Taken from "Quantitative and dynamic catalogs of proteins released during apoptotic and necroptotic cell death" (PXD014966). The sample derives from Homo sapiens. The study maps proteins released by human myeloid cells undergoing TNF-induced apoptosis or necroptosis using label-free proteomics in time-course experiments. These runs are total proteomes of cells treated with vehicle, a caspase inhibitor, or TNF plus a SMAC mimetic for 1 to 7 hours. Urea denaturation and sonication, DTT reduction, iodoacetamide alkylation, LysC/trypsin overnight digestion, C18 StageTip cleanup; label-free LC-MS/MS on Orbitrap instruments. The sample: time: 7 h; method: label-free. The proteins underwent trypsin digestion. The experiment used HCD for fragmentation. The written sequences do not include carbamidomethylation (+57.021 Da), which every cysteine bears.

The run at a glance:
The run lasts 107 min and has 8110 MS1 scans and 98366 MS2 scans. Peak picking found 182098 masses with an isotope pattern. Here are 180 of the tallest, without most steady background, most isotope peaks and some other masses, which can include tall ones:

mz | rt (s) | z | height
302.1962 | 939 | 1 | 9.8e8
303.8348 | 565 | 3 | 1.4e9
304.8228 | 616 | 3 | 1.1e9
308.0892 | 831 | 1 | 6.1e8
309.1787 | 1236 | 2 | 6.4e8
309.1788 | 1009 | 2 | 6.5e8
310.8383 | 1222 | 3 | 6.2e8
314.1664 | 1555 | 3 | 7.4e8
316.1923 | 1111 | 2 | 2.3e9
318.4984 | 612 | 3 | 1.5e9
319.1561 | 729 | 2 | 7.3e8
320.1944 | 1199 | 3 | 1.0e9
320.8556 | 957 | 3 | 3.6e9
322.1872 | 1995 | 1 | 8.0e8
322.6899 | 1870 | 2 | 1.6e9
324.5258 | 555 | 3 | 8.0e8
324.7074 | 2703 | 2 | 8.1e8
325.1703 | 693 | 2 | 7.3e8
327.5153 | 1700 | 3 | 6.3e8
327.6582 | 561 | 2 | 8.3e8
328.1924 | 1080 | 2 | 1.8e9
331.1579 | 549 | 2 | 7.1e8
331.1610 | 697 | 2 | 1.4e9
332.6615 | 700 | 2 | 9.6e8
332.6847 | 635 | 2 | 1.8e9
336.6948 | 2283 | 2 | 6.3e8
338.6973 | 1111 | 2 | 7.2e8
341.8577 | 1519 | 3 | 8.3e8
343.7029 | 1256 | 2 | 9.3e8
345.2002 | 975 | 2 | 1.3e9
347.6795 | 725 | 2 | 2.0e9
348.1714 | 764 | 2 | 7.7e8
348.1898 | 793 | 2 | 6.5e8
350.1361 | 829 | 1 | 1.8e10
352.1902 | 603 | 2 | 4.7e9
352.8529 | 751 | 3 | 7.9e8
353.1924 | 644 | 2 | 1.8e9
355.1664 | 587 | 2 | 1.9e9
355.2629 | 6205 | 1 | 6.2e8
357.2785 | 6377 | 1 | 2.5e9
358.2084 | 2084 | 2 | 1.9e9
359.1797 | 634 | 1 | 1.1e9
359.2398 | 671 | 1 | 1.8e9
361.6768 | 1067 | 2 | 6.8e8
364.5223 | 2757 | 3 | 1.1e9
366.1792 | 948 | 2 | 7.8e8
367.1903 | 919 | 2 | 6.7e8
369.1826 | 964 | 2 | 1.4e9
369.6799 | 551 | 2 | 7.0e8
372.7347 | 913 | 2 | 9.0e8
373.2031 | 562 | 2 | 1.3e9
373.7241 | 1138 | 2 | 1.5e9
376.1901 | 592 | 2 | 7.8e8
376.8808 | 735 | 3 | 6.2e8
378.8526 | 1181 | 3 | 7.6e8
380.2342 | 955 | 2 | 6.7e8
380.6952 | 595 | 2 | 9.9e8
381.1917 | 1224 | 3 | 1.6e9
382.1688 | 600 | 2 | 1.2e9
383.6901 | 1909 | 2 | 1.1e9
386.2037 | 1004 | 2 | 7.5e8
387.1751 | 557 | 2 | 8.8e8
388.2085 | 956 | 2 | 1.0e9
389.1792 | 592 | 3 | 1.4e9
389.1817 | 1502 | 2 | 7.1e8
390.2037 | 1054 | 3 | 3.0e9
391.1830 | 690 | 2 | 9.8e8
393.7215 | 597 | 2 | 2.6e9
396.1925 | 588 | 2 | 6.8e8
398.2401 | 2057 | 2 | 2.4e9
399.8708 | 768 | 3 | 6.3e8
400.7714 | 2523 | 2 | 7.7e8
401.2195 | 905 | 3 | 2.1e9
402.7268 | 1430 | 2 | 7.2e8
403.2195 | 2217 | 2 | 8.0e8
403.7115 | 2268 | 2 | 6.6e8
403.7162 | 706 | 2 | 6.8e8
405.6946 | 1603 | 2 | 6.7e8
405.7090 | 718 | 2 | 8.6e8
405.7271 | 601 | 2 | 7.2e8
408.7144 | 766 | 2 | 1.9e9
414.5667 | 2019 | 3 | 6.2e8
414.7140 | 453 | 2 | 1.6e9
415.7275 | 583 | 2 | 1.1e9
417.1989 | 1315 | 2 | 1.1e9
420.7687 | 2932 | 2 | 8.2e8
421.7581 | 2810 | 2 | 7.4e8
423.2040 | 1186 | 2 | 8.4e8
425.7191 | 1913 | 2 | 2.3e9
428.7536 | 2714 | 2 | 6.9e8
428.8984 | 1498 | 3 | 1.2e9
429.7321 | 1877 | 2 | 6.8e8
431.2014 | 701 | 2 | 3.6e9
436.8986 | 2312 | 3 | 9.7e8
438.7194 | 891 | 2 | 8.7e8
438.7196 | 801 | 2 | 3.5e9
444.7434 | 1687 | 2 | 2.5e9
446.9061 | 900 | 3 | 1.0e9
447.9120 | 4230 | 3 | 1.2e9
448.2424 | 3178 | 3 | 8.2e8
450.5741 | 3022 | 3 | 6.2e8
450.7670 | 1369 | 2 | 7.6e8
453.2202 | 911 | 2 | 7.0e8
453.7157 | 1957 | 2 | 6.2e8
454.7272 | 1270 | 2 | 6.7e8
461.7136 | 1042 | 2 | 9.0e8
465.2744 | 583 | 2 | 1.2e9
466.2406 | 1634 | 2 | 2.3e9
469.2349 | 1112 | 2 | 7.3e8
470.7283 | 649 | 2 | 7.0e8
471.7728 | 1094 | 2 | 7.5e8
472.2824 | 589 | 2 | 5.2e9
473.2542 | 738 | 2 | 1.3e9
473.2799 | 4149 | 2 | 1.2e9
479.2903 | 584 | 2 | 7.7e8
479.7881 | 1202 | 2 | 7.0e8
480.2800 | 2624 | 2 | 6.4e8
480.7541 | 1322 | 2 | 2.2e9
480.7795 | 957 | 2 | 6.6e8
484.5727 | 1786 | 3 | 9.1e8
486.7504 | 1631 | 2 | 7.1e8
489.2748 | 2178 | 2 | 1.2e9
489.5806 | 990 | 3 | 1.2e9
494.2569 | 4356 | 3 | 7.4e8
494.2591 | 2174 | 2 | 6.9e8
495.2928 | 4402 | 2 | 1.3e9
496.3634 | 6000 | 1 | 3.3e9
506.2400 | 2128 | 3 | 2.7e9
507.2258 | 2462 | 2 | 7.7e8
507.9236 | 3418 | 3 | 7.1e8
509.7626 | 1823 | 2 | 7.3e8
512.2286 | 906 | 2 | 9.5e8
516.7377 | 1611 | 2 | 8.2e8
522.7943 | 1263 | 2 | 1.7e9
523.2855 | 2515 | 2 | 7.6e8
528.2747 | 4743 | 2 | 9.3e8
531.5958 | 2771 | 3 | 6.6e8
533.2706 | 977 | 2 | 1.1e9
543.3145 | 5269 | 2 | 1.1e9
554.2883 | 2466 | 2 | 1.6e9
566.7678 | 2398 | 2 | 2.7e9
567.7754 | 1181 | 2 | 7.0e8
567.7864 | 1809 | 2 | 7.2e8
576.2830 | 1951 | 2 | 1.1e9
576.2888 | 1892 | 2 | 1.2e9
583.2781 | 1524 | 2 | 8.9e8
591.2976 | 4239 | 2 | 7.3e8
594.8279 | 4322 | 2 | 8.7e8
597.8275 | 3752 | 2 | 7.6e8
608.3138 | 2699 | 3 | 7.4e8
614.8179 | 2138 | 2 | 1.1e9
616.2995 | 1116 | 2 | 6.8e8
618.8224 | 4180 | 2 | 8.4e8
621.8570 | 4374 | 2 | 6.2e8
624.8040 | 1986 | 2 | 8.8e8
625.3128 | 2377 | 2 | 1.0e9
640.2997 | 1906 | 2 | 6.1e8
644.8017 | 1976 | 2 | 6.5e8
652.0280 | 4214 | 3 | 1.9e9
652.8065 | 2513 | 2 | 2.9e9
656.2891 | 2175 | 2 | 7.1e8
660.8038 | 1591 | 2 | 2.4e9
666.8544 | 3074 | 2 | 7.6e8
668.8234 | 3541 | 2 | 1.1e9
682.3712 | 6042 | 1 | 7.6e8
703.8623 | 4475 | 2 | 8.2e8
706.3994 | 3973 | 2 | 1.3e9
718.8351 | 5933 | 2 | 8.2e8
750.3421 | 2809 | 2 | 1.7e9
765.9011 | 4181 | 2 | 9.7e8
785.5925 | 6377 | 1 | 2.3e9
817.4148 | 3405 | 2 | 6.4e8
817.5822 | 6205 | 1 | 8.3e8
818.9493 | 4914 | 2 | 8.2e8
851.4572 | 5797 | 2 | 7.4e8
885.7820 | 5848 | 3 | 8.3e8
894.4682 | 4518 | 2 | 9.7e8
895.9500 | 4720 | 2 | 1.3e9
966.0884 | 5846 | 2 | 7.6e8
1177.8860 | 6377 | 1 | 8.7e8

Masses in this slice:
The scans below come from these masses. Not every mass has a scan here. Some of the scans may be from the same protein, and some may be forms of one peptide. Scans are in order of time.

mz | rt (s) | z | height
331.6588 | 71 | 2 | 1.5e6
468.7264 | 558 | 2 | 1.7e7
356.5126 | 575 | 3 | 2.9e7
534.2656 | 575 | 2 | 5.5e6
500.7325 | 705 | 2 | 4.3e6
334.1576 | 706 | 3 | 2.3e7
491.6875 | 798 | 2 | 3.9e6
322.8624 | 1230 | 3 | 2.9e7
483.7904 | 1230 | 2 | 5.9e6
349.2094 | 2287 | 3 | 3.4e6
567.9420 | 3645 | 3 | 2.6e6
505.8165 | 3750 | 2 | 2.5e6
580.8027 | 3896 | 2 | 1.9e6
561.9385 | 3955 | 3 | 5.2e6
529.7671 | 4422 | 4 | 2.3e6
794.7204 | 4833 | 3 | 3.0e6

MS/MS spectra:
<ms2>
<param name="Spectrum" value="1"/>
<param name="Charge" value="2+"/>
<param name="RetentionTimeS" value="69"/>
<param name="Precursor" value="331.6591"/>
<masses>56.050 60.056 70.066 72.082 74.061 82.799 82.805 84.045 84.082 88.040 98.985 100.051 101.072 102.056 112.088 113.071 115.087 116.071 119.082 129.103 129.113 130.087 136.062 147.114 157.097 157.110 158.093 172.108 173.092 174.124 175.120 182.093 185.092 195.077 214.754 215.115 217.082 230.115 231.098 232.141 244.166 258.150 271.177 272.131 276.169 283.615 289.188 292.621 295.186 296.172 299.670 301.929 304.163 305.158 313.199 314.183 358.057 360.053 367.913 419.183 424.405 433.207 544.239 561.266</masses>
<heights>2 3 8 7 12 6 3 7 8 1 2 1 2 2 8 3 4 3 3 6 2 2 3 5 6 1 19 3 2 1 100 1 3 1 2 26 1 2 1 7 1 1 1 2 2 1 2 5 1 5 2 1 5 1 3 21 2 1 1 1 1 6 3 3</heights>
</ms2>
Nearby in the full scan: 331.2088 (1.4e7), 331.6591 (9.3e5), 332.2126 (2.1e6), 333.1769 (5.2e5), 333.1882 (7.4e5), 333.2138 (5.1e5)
Assignments: 147.114: y1; 433.207: y4; 561.266: y6; 173.092: b2; 230.115: b3; 129.103: y1-H2O; 130.087: y1-NH3; 544.239: y6-NH3; 272.131: y6-H2O^2; 74.061: a1; 84.082: imm(K-NH3); 88.040: imm(D)
Sequences that fit: {"TAGNDGK": "85%"}
Source protein: Cation-independent mannose-6-phosphate receptor (IGF2R, P11717)

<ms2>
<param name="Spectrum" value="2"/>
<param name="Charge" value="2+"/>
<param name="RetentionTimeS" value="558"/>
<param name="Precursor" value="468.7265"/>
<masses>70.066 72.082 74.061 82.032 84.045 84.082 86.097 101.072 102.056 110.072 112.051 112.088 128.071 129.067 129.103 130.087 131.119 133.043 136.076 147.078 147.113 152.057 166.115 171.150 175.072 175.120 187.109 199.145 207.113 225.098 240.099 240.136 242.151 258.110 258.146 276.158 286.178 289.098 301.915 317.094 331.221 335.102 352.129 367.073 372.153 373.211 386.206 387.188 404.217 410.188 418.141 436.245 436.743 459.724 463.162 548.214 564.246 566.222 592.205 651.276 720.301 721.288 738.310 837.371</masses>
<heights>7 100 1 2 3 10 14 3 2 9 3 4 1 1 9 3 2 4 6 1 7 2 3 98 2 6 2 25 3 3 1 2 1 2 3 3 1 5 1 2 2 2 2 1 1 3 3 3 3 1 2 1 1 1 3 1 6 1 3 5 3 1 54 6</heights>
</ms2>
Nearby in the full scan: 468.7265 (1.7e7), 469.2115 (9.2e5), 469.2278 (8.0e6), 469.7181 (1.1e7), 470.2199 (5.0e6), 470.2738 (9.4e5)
Assignments: 147.113: y1; 276.158: y2; 404.217: y3; 564.246: y4; 651.276: y5; 738.310: y6; 837.371: y7; 199.145: b2; 286.178: b3; 373.211: b4; 129.103: y1-H2O; 130.087: y1-NH3; 258.146: y2-H2O; 386.206: y3-H2O; 387.188: y3-NH3; 720.301: y6-H2O; 721.288: y6-NH3; 410.188: y7-H2O^2; 171.150: a2; 459.724: precursor-H2O^2; 147.078: int SS-CO; 175.072: int SS; 187.109: int VS; 240.099: int QE-H2O; 258.110: int QE; 289.098: int CQ; 317.094: int SSC-H2O; 335.102: int SSC; 418.141: int CQE; 463.162: int SSCQ; 72.082: imm(V); 84.045: imm(E-H2O); 84.082: imm(K-NH3); 101.072: imm(Q); 102.056: imm(E); 133.043: imm(C(cam))
Sequences that fit: {"VVSSCQEK": "99%"}
Source protein: Cation-independent mannose-6-phosphate receptor (IGF2R, P11717)

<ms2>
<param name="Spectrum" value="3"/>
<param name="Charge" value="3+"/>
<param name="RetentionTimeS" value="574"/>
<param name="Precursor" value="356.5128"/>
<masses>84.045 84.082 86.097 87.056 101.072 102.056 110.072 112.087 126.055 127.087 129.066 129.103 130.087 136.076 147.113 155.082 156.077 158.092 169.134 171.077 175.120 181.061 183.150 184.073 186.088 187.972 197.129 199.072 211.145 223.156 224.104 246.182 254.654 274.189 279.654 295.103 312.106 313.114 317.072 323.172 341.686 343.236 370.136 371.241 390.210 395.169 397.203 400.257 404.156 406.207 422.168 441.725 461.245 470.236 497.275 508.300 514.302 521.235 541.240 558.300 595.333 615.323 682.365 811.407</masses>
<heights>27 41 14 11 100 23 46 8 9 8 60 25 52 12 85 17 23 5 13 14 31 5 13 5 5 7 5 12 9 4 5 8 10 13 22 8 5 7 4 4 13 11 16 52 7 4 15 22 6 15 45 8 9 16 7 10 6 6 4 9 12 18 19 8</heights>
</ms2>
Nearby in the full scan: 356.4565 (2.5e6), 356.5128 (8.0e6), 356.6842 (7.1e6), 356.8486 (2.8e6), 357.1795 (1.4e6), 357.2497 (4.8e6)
Assignments: 175.120: y1; 274.189: y2; 371.241: y3; 508.300: y4; 254.654: y4^2; 595.333: y5; 682.365: y6; 341.686: y6^2; 811.407: y7; 406.207: y7^2; 441.725: y8^2; 470.236: y9^2; 129.066: b2; 186.088: b3; 397.203: y7-H2O^2; 101.072: a2; 158.092: a3; 84.045: imm(E-H2O); 102.056: imm(E); 110.072: imm(H); 112.087: imm(R-NH3)
Sequences that fit: {"GAGAESSHPVR": "99%"}
Source protein: Cation-independent mannose-6-phosphate receptor (IGF2R, P11717)

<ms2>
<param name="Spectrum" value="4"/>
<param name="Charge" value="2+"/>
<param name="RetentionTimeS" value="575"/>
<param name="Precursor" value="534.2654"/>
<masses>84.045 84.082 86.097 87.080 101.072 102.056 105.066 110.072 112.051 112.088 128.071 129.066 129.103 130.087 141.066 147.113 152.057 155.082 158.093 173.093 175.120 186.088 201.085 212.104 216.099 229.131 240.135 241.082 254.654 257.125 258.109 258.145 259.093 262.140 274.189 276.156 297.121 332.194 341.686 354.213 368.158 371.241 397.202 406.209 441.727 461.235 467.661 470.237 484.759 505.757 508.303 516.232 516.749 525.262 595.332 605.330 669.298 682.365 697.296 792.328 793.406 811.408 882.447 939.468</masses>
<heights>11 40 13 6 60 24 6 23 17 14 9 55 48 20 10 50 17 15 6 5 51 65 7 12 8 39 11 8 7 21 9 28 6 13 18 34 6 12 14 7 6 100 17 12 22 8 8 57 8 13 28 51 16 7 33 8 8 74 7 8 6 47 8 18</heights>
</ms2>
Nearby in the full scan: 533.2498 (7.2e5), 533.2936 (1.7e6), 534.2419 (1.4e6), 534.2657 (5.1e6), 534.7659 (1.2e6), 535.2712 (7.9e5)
Same neutral mass as scan 3, at another charge and at about the same time. Recurring here: scan 3's y4, y5, y6, y6^2, y7, y7^2, y8^2 and y9^2.
Assignments: 175.120: y1; 274.189: y2; 371.241: y3; 508.303: y4; 595.332: y5; 682.365: y6; 341.686: y6^2; 811.408: y7; 406.209: y7^2; 882.447: y8; 441.727: y8^2; 939.468: y9; 470.237: y9^2; 505.757: y10^2; 129.066: b2; 186.088: b3; 257.125: b4; 697.296: b8; 354.213: y3-NH3; 793.406: y7-H2O; 397.202: y7-H2O^2; 461.235: y9-H2O^2; 368.158: b5-H2O; 101.072: a2; 158.093: a3; 229.131: a4; 669.298: a8; 525.262: precursor-H2O^2; 258.109: int GAE; 84.045: imm(E-H2O); 102.056: imm(E); 110.072: imm(H); 112.088: imm(R-NH3)
Sequences that fit: {"GAGAESSHPVR": "99%"}
Source protein: Cation-independent mannose-6-phosphate receptor (IGF2R, P11717)

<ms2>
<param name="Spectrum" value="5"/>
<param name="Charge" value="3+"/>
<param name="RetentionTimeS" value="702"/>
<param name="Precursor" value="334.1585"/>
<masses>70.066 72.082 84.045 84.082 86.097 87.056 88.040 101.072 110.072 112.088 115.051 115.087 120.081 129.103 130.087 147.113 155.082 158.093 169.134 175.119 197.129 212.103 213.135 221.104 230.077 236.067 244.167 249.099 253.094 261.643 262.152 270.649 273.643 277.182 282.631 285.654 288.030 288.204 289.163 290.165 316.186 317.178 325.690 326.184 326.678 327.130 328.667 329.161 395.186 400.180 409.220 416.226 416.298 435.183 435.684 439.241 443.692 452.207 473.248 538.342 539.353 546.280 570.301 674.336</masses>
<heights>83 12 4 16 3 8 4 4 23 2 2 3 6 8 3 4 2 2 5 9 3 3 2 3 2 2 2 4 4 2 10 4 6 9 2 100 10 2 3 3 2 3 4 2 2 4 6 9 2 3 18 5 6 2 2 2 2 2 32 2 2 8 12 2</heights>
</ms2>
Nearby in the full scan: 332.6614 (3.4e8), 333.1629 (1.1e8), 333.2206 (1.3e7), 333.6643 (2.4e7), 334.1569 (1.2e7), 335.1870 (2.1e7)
Assignments: 175.119: y1; 262.152: y2; 409.220: y3; 546.280: y4; 273.643: y4^2; 674.336: y5; 395.186: y6^2; 452.207: y7^2; 212.103: b2; 327.130: b3; 158.093: y1-NH3; 328.667: y5-H2O^2; 329.161: y5-NH3^2; 443.692: y7-NH3^2; 70.066: imm(P); 84.045: imm(Q-NH3); 87.056: imm(N); 88.040: imm(D); 101.072: imm(Q); 110.072: imm(H); 112.088: imm(R-NH3); 120.081: imm(F)
Sequences that fit: {"PNDQHFSR": "99%"}
Source protein: Cation-independent mannose-6-phosphate receptor (IGF2R, P11717)

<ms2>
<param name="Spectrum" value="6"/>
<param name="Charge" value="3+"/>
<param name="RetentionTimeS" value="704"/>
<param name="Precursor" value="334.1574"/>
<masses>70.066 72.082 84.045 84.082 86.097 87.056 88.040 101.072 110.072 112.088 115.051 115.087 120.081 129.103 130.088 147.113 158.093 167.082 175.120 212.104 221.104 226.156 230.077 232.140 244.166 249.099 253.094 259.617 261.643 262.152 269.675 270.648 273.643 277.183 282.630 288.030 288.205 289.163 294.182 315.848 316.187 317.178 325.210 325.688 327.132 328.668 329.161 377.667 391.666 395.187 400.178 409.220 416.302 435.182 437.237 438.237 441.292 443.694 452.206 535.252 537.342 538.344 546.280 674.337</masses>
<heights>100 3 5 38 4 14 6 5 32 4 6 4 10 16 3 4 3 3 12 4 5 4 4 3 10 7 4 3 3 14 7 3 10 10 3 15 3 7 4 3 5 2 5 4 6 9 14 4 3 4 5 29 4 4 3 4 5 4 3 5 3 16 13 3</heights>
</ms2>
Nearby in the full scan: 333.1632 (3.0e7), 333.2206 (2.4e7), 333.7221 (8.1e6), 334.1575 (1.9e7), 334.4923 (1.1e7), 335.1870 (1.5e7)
Same precursor as scan 5 and at about the same time. The peaks in common include scan 5's y1, y2, y3, y4, y4^2, y5, y6^2 and y7^2.
Assignments: 175.120: y1; 262.152: y2; 409.220: y3; 546.280: y4; 273.643: y4^2; 674.337: y5; 395.187: y6^2; 452.206: y7^2; 212.104: b2; 327.132: b3; 158.093: y1-NH3; 328.668: y5-H2O^2; 329.161: y5-NH3^2; 443.694: y7-NH3^2; 230.077: int ND; 70.066: imm(P); 84.045: imm(Q-NH3); 87.056: imm(N); 88.040: imm(D); 101.072: imm(Q); 110.072: imm(H); 112.088: imm(R-NH3); 120.081: imm(F)
Sequences that fit: {"PNDQHFSR": "99%"}
Source protein: Cation-independent mannose-6-phosphate receptor (IGF2R, P11717)

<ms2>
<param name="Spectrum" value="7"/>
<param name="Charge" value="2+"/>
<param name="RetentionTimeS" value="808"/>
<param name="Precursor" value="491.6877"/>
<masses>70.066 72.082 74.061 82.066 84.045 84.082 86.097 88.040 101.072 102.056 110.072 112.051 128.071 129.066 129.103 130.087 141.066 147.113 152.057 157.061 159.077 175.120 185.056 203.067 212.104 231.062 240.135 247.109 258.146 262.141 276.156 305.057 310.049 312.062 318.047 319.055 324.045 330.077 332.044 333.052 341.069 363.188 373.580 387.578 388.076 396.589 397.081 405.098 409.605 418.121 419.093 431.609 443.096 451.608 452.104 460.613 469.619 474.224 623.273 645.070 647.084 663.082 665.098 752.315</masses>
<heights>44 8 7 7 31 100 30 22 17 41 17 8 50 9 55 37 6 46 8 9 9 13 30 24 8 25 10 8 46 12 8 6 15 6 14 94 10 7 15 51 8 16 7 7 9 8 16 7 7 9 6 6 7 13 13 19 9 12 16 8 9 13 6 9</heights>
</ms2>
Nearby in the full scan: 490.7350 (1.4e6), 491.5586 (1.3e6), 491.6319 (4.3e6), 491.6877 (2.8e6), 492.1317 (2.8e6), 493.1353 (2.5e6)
Assignments: 147.113: y1; 262.141: y2; 363.188: y3; 623.273: y5; 752.315: y6; 231.062: b2; 129.103: y1-H2O; 130.087: y1-NH3; 474.224: y4-H2O; 88.040: a1; 203.067: a2; 74.061: imm(T); 84.045: imm(E-H2O); 84.082: imm(K-NH3); 102.056: imm(E)
Sequences that fit: {"DDEMETDK": "98%"}
Source protein: Proteasome activator complex subunit 2 (PSME2, Q9UL46)

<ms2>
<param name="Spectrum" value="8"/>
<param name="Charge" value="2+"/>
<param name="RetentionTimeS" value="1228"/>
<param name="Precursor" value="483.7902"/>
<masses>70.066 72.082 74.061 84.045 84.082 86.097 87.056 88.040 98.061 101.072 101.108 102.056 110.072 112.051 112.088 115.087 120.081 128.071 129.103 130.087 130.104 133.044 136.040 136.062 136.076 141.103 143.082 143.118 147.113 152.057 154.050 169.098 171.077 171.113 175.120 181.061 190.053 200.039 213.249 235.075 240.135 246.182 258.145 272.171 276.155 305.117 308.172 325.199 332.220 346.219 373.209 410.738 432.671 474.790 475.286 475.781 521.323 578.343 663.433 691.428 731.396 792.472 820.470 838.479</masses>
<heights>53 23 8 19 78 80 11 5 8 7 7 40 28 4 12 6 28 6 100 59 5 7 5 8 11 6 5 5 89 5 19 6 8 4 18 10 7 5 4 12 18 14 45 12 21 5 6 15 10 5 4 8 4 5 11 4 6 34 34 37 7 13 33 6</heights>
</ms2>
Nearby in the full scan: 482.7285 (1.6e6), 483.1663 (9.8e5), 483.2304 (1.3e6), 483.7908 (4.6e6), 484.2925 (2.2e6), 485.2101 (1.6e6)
Assignments: 147.113: y1; 276.155: y2; 169.098: b2; 325.199: b3; 521.323: b5; 578.343: b6; 691.428: b7; 346.219: b7^2; 820.470: b8; 410.738: b8^2; 129.103: y1-H2O; 130.087: y1-NH3; 258.145: y2-H2O; 308.172: b3-NH3; 141.103: a2; 663.433: a7; 792.472: a8; 474.790: precursor-H2O^2; 143.118: int GI-CO; 171.113: int GI; 70.066: imm(P); 72.082: imm(V); 84.045: imm(E-H2O); 84.082: imm(K-NH3); 86.097: imm(L/I); 101.108: imm(K); 102.056: imm(E); 112.088: imm(R-NH3)
Sequences that fit: {"PARPVGIEK": "99%"}
Source protein: Cation-independent mannose-6-phosphate receptor (IGF2R, P11717)

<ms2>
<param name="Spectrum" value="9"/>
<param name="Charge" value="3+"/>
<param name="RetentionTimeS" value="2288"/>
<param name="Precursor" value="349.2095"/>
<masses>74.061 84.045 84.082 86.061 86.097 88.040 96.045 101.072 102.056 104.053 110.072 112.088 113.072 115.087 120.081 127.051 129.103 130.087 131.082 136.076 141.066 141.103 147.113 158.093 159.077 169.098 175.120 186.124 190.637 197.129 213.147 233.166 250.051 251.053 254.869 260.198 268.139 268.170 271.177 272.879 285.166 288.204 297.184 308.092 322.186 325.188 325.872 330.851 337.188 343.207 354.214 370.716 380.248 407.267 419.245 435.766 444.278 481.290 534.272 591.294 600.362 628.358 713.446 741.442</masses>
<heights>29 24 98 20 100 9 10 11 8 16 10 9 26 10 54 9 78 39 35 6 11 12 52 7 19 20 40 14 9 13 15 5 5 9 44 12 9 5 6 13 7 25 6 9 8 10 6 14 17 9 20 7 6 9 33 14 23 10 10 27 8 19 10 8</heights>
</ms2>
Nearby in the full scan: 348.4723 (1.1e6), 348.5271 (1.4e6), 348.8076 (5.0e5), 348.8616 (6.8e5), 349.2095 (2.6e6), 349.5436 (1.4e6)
Assignments: 147.113: y1; 74.061: y1^2; 260.198: y2; 407.267: y3; 380.248: y6^2; 444.278: y7^2; 159.077: b2; 129.103: y1-H2O; 130.087: y1-NH3; 435.766: y7-NH3^2; 141.066: b2-H2O; 131.082: a2; 343.207: precursor-H2O^3; 481.290: int QRPV; 84.045: imm(Q-NH3); 84.082: imm(K-NH3); 86.097: imm(L/I); 101.072: imm(Q); 112.088: imm(R-NH3); 120.081: imm(F)
Sequences that fit: {"GTQRPVFLK": "99%"}
Source protein: Cation-independent mannose-6-phosphate receptor (IGF2R, P11717)

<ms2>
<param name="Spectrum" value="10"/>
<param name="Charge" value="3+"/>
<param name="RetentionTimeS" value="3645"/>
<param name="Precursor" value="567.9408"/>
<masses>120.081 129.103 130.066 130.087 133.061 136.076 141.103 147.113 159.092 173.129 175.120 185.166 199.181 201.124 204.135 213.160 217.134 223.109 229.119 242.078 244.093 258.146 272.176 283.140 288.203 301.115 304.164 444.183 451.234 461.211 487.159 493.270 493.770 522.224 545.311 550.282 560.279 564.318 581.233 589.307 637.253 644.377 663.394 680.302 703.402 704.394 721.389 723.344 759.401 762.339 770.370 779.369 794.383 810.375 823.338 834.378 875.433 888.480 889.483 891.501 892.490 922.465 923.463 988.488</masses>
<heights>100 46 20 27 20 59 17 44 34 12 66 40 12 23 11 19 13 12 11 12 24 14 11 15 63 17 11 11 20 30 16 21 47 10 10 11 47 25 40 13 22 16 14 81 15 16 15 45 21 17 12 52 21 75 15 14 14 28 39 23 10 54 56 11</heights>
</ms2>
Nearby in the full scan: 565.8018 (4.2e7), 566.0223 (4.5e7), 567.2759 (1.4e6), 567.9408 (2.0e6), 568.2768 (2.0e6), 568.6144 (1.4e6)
Assignments: 175.120: y1; 461.211: y4; 560.279: y5; 723.344: y6; 810.375: y7; 923.463: y8; 581.233: b5; 680.302: b6; 779.369: b7; 444.183: y4-NH3; 762.339: b7-NH3; 875.433: b8-NH3; 136.076: imm(Y)
Sequences that fit: {"HQDEAVVLSYVNGDR": "90%"}
Source protein: Cation-independent mannose-6-phosphate receptor (IGF2R, P11717)

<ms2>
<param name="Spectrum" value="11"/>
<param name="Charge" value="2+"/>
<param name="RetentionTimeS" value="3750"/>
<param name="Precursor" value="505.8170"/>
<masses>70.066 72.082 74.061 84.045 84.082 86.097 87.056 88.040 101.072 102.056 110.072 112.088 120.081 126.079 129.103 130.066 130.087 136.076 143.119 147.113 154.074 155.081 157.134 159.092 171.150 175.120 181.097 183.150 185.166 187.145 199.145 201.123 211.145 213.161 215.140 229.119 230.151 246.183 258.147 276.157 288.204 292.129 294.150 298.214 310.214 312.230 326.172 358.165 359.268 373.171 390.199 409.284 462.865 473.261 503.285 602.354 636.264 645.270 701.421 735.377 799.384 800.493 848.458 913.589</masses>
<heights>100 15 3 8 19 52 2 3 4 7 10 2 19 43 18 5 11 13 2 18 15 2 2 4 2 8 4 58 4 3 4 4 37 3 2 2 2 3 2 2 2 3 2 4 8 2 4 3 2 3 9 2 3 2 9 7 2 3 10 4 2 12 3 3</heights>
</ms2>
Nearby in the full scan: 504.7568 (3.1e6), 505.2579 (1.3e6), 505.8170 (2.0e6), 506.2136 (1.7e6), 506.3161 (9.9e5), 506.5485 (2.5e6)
Assignments: 147.113: y1; 276.157: y2; 390.199: y3; 503.285: y4; 602.354: y5; 701.421: y6; 800.493: y7; 211.145: b2; 310.214: b3; 409.284: b4; 129.103: y1-H2O; 130.087: y1-NH3; 258.147: y2-H2O; 373.171: y3-NH3; 183.150: a2; 171.150: int VV-CO; 185.166: int LV-CO; 199.145: int VV; 213.161: int LV; 298.214: int VVV; 312.230: int LVV; 70.066: imm(P); 72.082: imm(V); 84.045: imm(E-H2O); 84.082: imm(K-NH3); 86.097: imm(L/I); 87.056: imm(N); 102.056: imm(E)
Sequences that fit: {"PLVVVINEK": "99%"}
Source protein: UDP-N-acetylglucosamine transferase subunit ALG13 (ALG13, Q9NP73)

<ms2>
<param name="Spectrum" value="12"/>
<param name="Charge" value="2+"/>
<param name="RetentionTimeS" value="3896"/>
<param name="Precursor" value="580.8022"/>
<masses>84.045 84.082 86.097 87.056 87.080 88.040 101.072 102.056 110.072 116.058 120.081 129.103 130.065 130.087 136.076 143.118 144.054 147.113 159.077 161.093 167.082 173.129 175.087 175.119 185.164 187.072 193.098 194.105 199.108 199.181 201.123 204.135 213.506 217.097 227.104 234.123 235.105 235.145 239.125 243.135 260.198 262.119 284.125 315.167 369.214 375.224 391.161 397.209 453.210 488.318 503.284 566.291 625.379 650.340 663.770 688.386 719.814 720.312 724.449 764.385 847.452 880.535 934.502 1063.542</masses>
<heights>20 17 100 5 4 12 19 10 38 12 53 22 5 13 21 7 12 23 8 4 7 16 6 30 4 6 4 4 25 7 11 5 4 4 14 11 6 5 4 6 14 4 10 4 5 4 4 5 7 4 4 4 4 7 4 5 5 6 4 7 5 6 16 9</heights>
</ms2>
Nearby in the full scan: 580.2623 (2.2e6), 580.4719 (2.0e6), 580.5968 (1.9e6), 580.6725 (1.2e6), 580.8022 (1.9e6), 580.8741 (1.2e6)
Assignments: 147.113: y1; 260.198: y2; 375.224: y3; 503.284: y4; 934.502: y8; 1063.542: y9; 227.104: b2; 284.125: b3; 397.209: b4; 129.103: y1-H2O; 130.087: y1-NH3; 199.108: a2; 369.214: a4; 159.077: int EG-CO; 187.072: int EG; 234.123: int NF-CO; 262.119: int NF; 391.161: int FQD; 84.045: imm(E-H2O); 84.082: imm(K-NH3); 86.097: imm(L/I); 87.056: imm(N); 88.040: imm(D); 101.072: imm(Q); 102.056: imm(E); 120.081: imm(F)
Sequences that fit: {"PEGLNFQDLK": "99%"}
Source protein: Replication protein A 32 kDa subunit (RPA2, P15927)

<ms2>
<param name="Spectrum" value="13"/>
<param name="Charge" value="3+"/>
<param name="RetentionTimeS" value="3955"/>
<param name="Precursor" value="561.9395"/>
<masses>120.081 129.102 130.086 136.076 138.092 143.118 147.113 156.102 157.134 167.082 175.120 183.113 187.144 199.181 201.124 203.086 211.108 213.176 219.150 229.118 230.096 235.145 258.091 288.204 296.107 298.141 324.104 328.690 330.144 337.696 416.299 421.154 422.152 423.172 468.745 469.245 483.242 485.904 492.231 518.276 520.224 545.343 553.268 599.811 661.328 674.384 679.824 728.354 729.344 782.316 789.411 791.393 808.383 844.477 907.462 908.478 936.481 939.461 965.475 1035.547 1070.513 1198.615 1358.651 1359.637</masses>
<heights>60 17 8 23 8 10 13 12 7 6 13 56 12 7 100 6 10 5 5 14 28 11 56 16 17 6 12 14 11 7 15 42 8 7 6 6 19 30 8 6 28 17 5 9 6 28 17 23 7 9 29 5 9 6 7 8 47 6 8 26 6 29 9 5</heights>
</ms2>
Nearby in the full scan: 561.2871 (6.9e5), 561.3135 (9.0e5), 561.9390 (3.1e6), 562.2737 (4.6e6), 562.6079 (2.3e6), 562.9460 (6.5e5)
Assignments: 147.113: y1; 416.299: y3; 545.343: y4; 674.384: y5; 337.696: y5^2; 789.411: y6; 936.481: y7; 468.745: y7^2; 1035.547: y8; 518.276: y8^2; 1198.615: y9; 599.811: y9^2; 1358.651: y10; 679.824: y10^2; 728.354: y11^2; 485.904: y11^3; 229.118: b2; 129.102: y1-H2O; 130.086: y1-NH3; 328.690: y5-H2O^2; 211.108: b2-H2O; 201.124: a2; 230.096: int PC-CO; 258.091: int PC; 296.107: int CY-CO; 324.104: int CY; 421.154: int PCY; 423.172: int CYV; 520.224: int VPCY; 782.316: int PCYVFD; 120.081: imm(F); 136.076: imm(Y); 469.245: y7^2+i
Sequences that fit: {"EVPCYVFDEELRK": "99%"}
Source protein: Cation-independent mannose-6-phosphate receptor (IGF2R, P11717)

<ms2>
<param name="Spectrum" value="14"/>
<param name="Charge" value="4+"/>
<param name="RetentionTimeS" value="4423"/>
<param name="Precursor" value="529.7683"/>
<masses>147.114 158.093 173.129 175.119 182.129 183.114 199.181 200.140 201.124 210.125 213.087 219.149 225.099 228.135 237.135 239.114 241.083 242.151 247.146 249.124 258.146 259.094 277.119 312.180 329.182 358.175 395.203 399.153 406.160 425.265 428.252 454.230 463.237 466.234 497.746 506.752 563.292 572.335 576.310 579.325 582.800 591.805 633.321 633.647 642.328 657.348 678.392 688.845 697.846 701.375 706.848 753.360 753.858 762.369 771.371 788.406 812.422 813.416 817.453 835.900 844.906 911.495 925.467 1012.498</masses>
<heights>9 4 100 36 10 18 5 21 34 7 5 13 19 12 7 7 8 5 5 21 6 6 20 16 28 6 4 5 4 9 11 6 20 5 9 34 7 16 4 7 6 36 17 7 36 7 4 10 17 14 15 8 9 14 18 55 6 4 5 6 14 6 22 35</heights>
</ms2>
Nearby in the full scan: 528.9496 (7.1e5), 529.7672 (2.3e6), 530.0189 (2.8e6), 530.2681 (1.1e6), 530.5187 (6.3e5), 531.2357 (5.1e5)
Assignments: 175.119: y1; 312.180: y2; 425.265: y3; 572.335: y4; 701.375: y5; 788.406: y6; 925.467: y7; 463.237: y7^2; 1012.498: y8; 506.752: y8^2; 563.292: y9^2; 591.805: y10^2; 642.328: y11^2; 706.848: y12^2; 771.371: y13^2; 844.906: y14^2; 201.124: b2; 329.182: b3; 428.252: b4; 158.093: y1-NH3; 454.230: y7-H2O^2; 497.746: y8-H2O^2; 582.800: y10-H2O^2; 633.321: y11-H2O^2; 697.846: y12-H2O^2; 762.369: y13-H2O^2; 835.900: y14-H2O^2; 183.114: b2-H2O; 173.129: a2; 200.140: int QV-CO; 219.149: int VF-CO; 225.099: int SH; 228.135: int QV; 241.083: int EE-H2O; 242.151: int LQ; 247.146: int VF; 249.124: int FE-CO; 258.146: int GIS; 259.094: int EE; 277.119: int FE; 395.203: int GISH; 406.160: int FEE
Sequences that fit: {"SLQVFEETGISHSEFLHR": "99%"}
Source protein: tRNA dimethylallyltransferase (TRIT1, Q9H3H1)

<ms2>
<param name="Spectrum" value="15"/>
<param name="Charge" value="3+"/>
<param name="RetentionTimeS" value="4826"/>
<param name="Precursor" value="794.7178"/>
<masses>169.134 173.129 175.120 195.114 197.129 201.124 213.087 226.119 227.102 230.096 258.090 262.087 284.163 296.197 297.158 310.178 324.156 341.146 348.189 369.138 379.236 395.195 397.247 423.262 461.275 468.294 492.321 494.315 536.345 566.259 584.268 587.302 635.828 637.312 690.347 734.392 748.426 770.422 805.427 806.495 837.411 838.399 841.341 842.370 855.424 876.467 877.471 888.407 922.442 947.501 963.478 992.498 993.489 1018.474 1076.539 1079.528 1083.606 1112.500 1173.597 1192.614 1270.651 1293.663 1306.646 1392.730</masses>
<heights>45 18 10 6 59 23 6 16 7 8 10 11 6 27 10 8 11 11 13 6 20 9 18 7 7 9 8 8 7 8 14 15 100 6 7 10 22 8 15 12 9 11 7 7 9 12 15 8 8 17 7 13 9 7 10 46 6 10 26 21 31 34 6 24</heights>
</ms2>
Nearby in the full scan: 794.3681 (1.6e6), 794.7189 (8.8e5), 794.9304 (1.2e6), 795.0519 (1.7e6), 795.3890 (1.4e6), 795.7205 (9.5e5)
Assignments: 348.189: y4; 461.275: y5; 734.392: y7; 805.427: y8; 876.467: y9; 947.501: y10; 1076.539: y11; 1173.597: y12; 587.302: y12^2; 1270.651: y13; 635.828: y13^2; 201.124: b2; 855.424: b9; 1112.500: b11; 837.411: b9-H2O; 838.399: b9-NH3; 173.129: a2; 297.158: int APQ; 324.156: int PPE; 395.195: int PPEA; 584.268: int PQAGTE
Sequences that fit: {"SLAPQAGTEPCPPEAAACLLGGSK": "90%"}
Source protein: Cation-independent mannose-6-phosphate receptor (IGF2R, P11717)

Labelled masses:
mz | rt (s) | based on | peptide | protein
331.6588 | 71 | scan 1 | TAGNDGK | IGF2R
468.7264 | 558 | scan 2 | VVSSCQEK | IGF2R
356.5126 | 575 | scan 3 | GAGAESSHPVR | IGF2R
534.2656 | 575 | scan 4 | GAGAESSHPVR | IGF2R
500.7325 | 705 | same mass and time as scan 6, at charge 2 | PNDQHFSR | IGF2R
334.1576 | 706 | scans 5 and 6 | PNDQHFSR | IGF2R
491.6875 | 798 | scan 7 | DDEMETDK | PSME2
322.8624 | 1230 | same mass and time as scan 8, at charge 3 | PARPVGIEK | IGF2R
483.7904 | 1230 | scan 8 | PARPVGIEK | IGF2R
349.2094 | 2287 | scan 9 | GTQRPVFLK | IGF2R
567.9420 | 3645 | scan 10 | HQDEAVVLSYVNGDR | IGF2R
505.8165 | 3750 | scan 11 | PLVVVINEK | ALG13
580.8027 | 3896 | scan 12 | PEGLNFQDLK | RPA2
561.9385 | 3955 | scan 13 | EVPCYVFDEELRK | IGF2R
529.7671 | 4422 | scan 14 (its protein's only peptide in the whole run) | SLQVFEETGISHSEFLHR | TRIT1 (rests on one peptide)
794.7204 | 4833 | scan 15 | SLAPQAGTEPCPPEAAACLLGGSK | IGF2R

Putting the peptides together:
- Scans 1, 2, 3, 4, 5, 6, 8, 9, 10, 13 and 15: 9 peptides of Cation-independent mannose-6-phosphate receptor (IGF2R, P11717). These scans cover residues 171-183, 437-443, 1001-1009, 1278-1285, 1336-1344, 1410-1433, 1878-1892, 2198-2205 and 2426-2436 of its 2491 residues.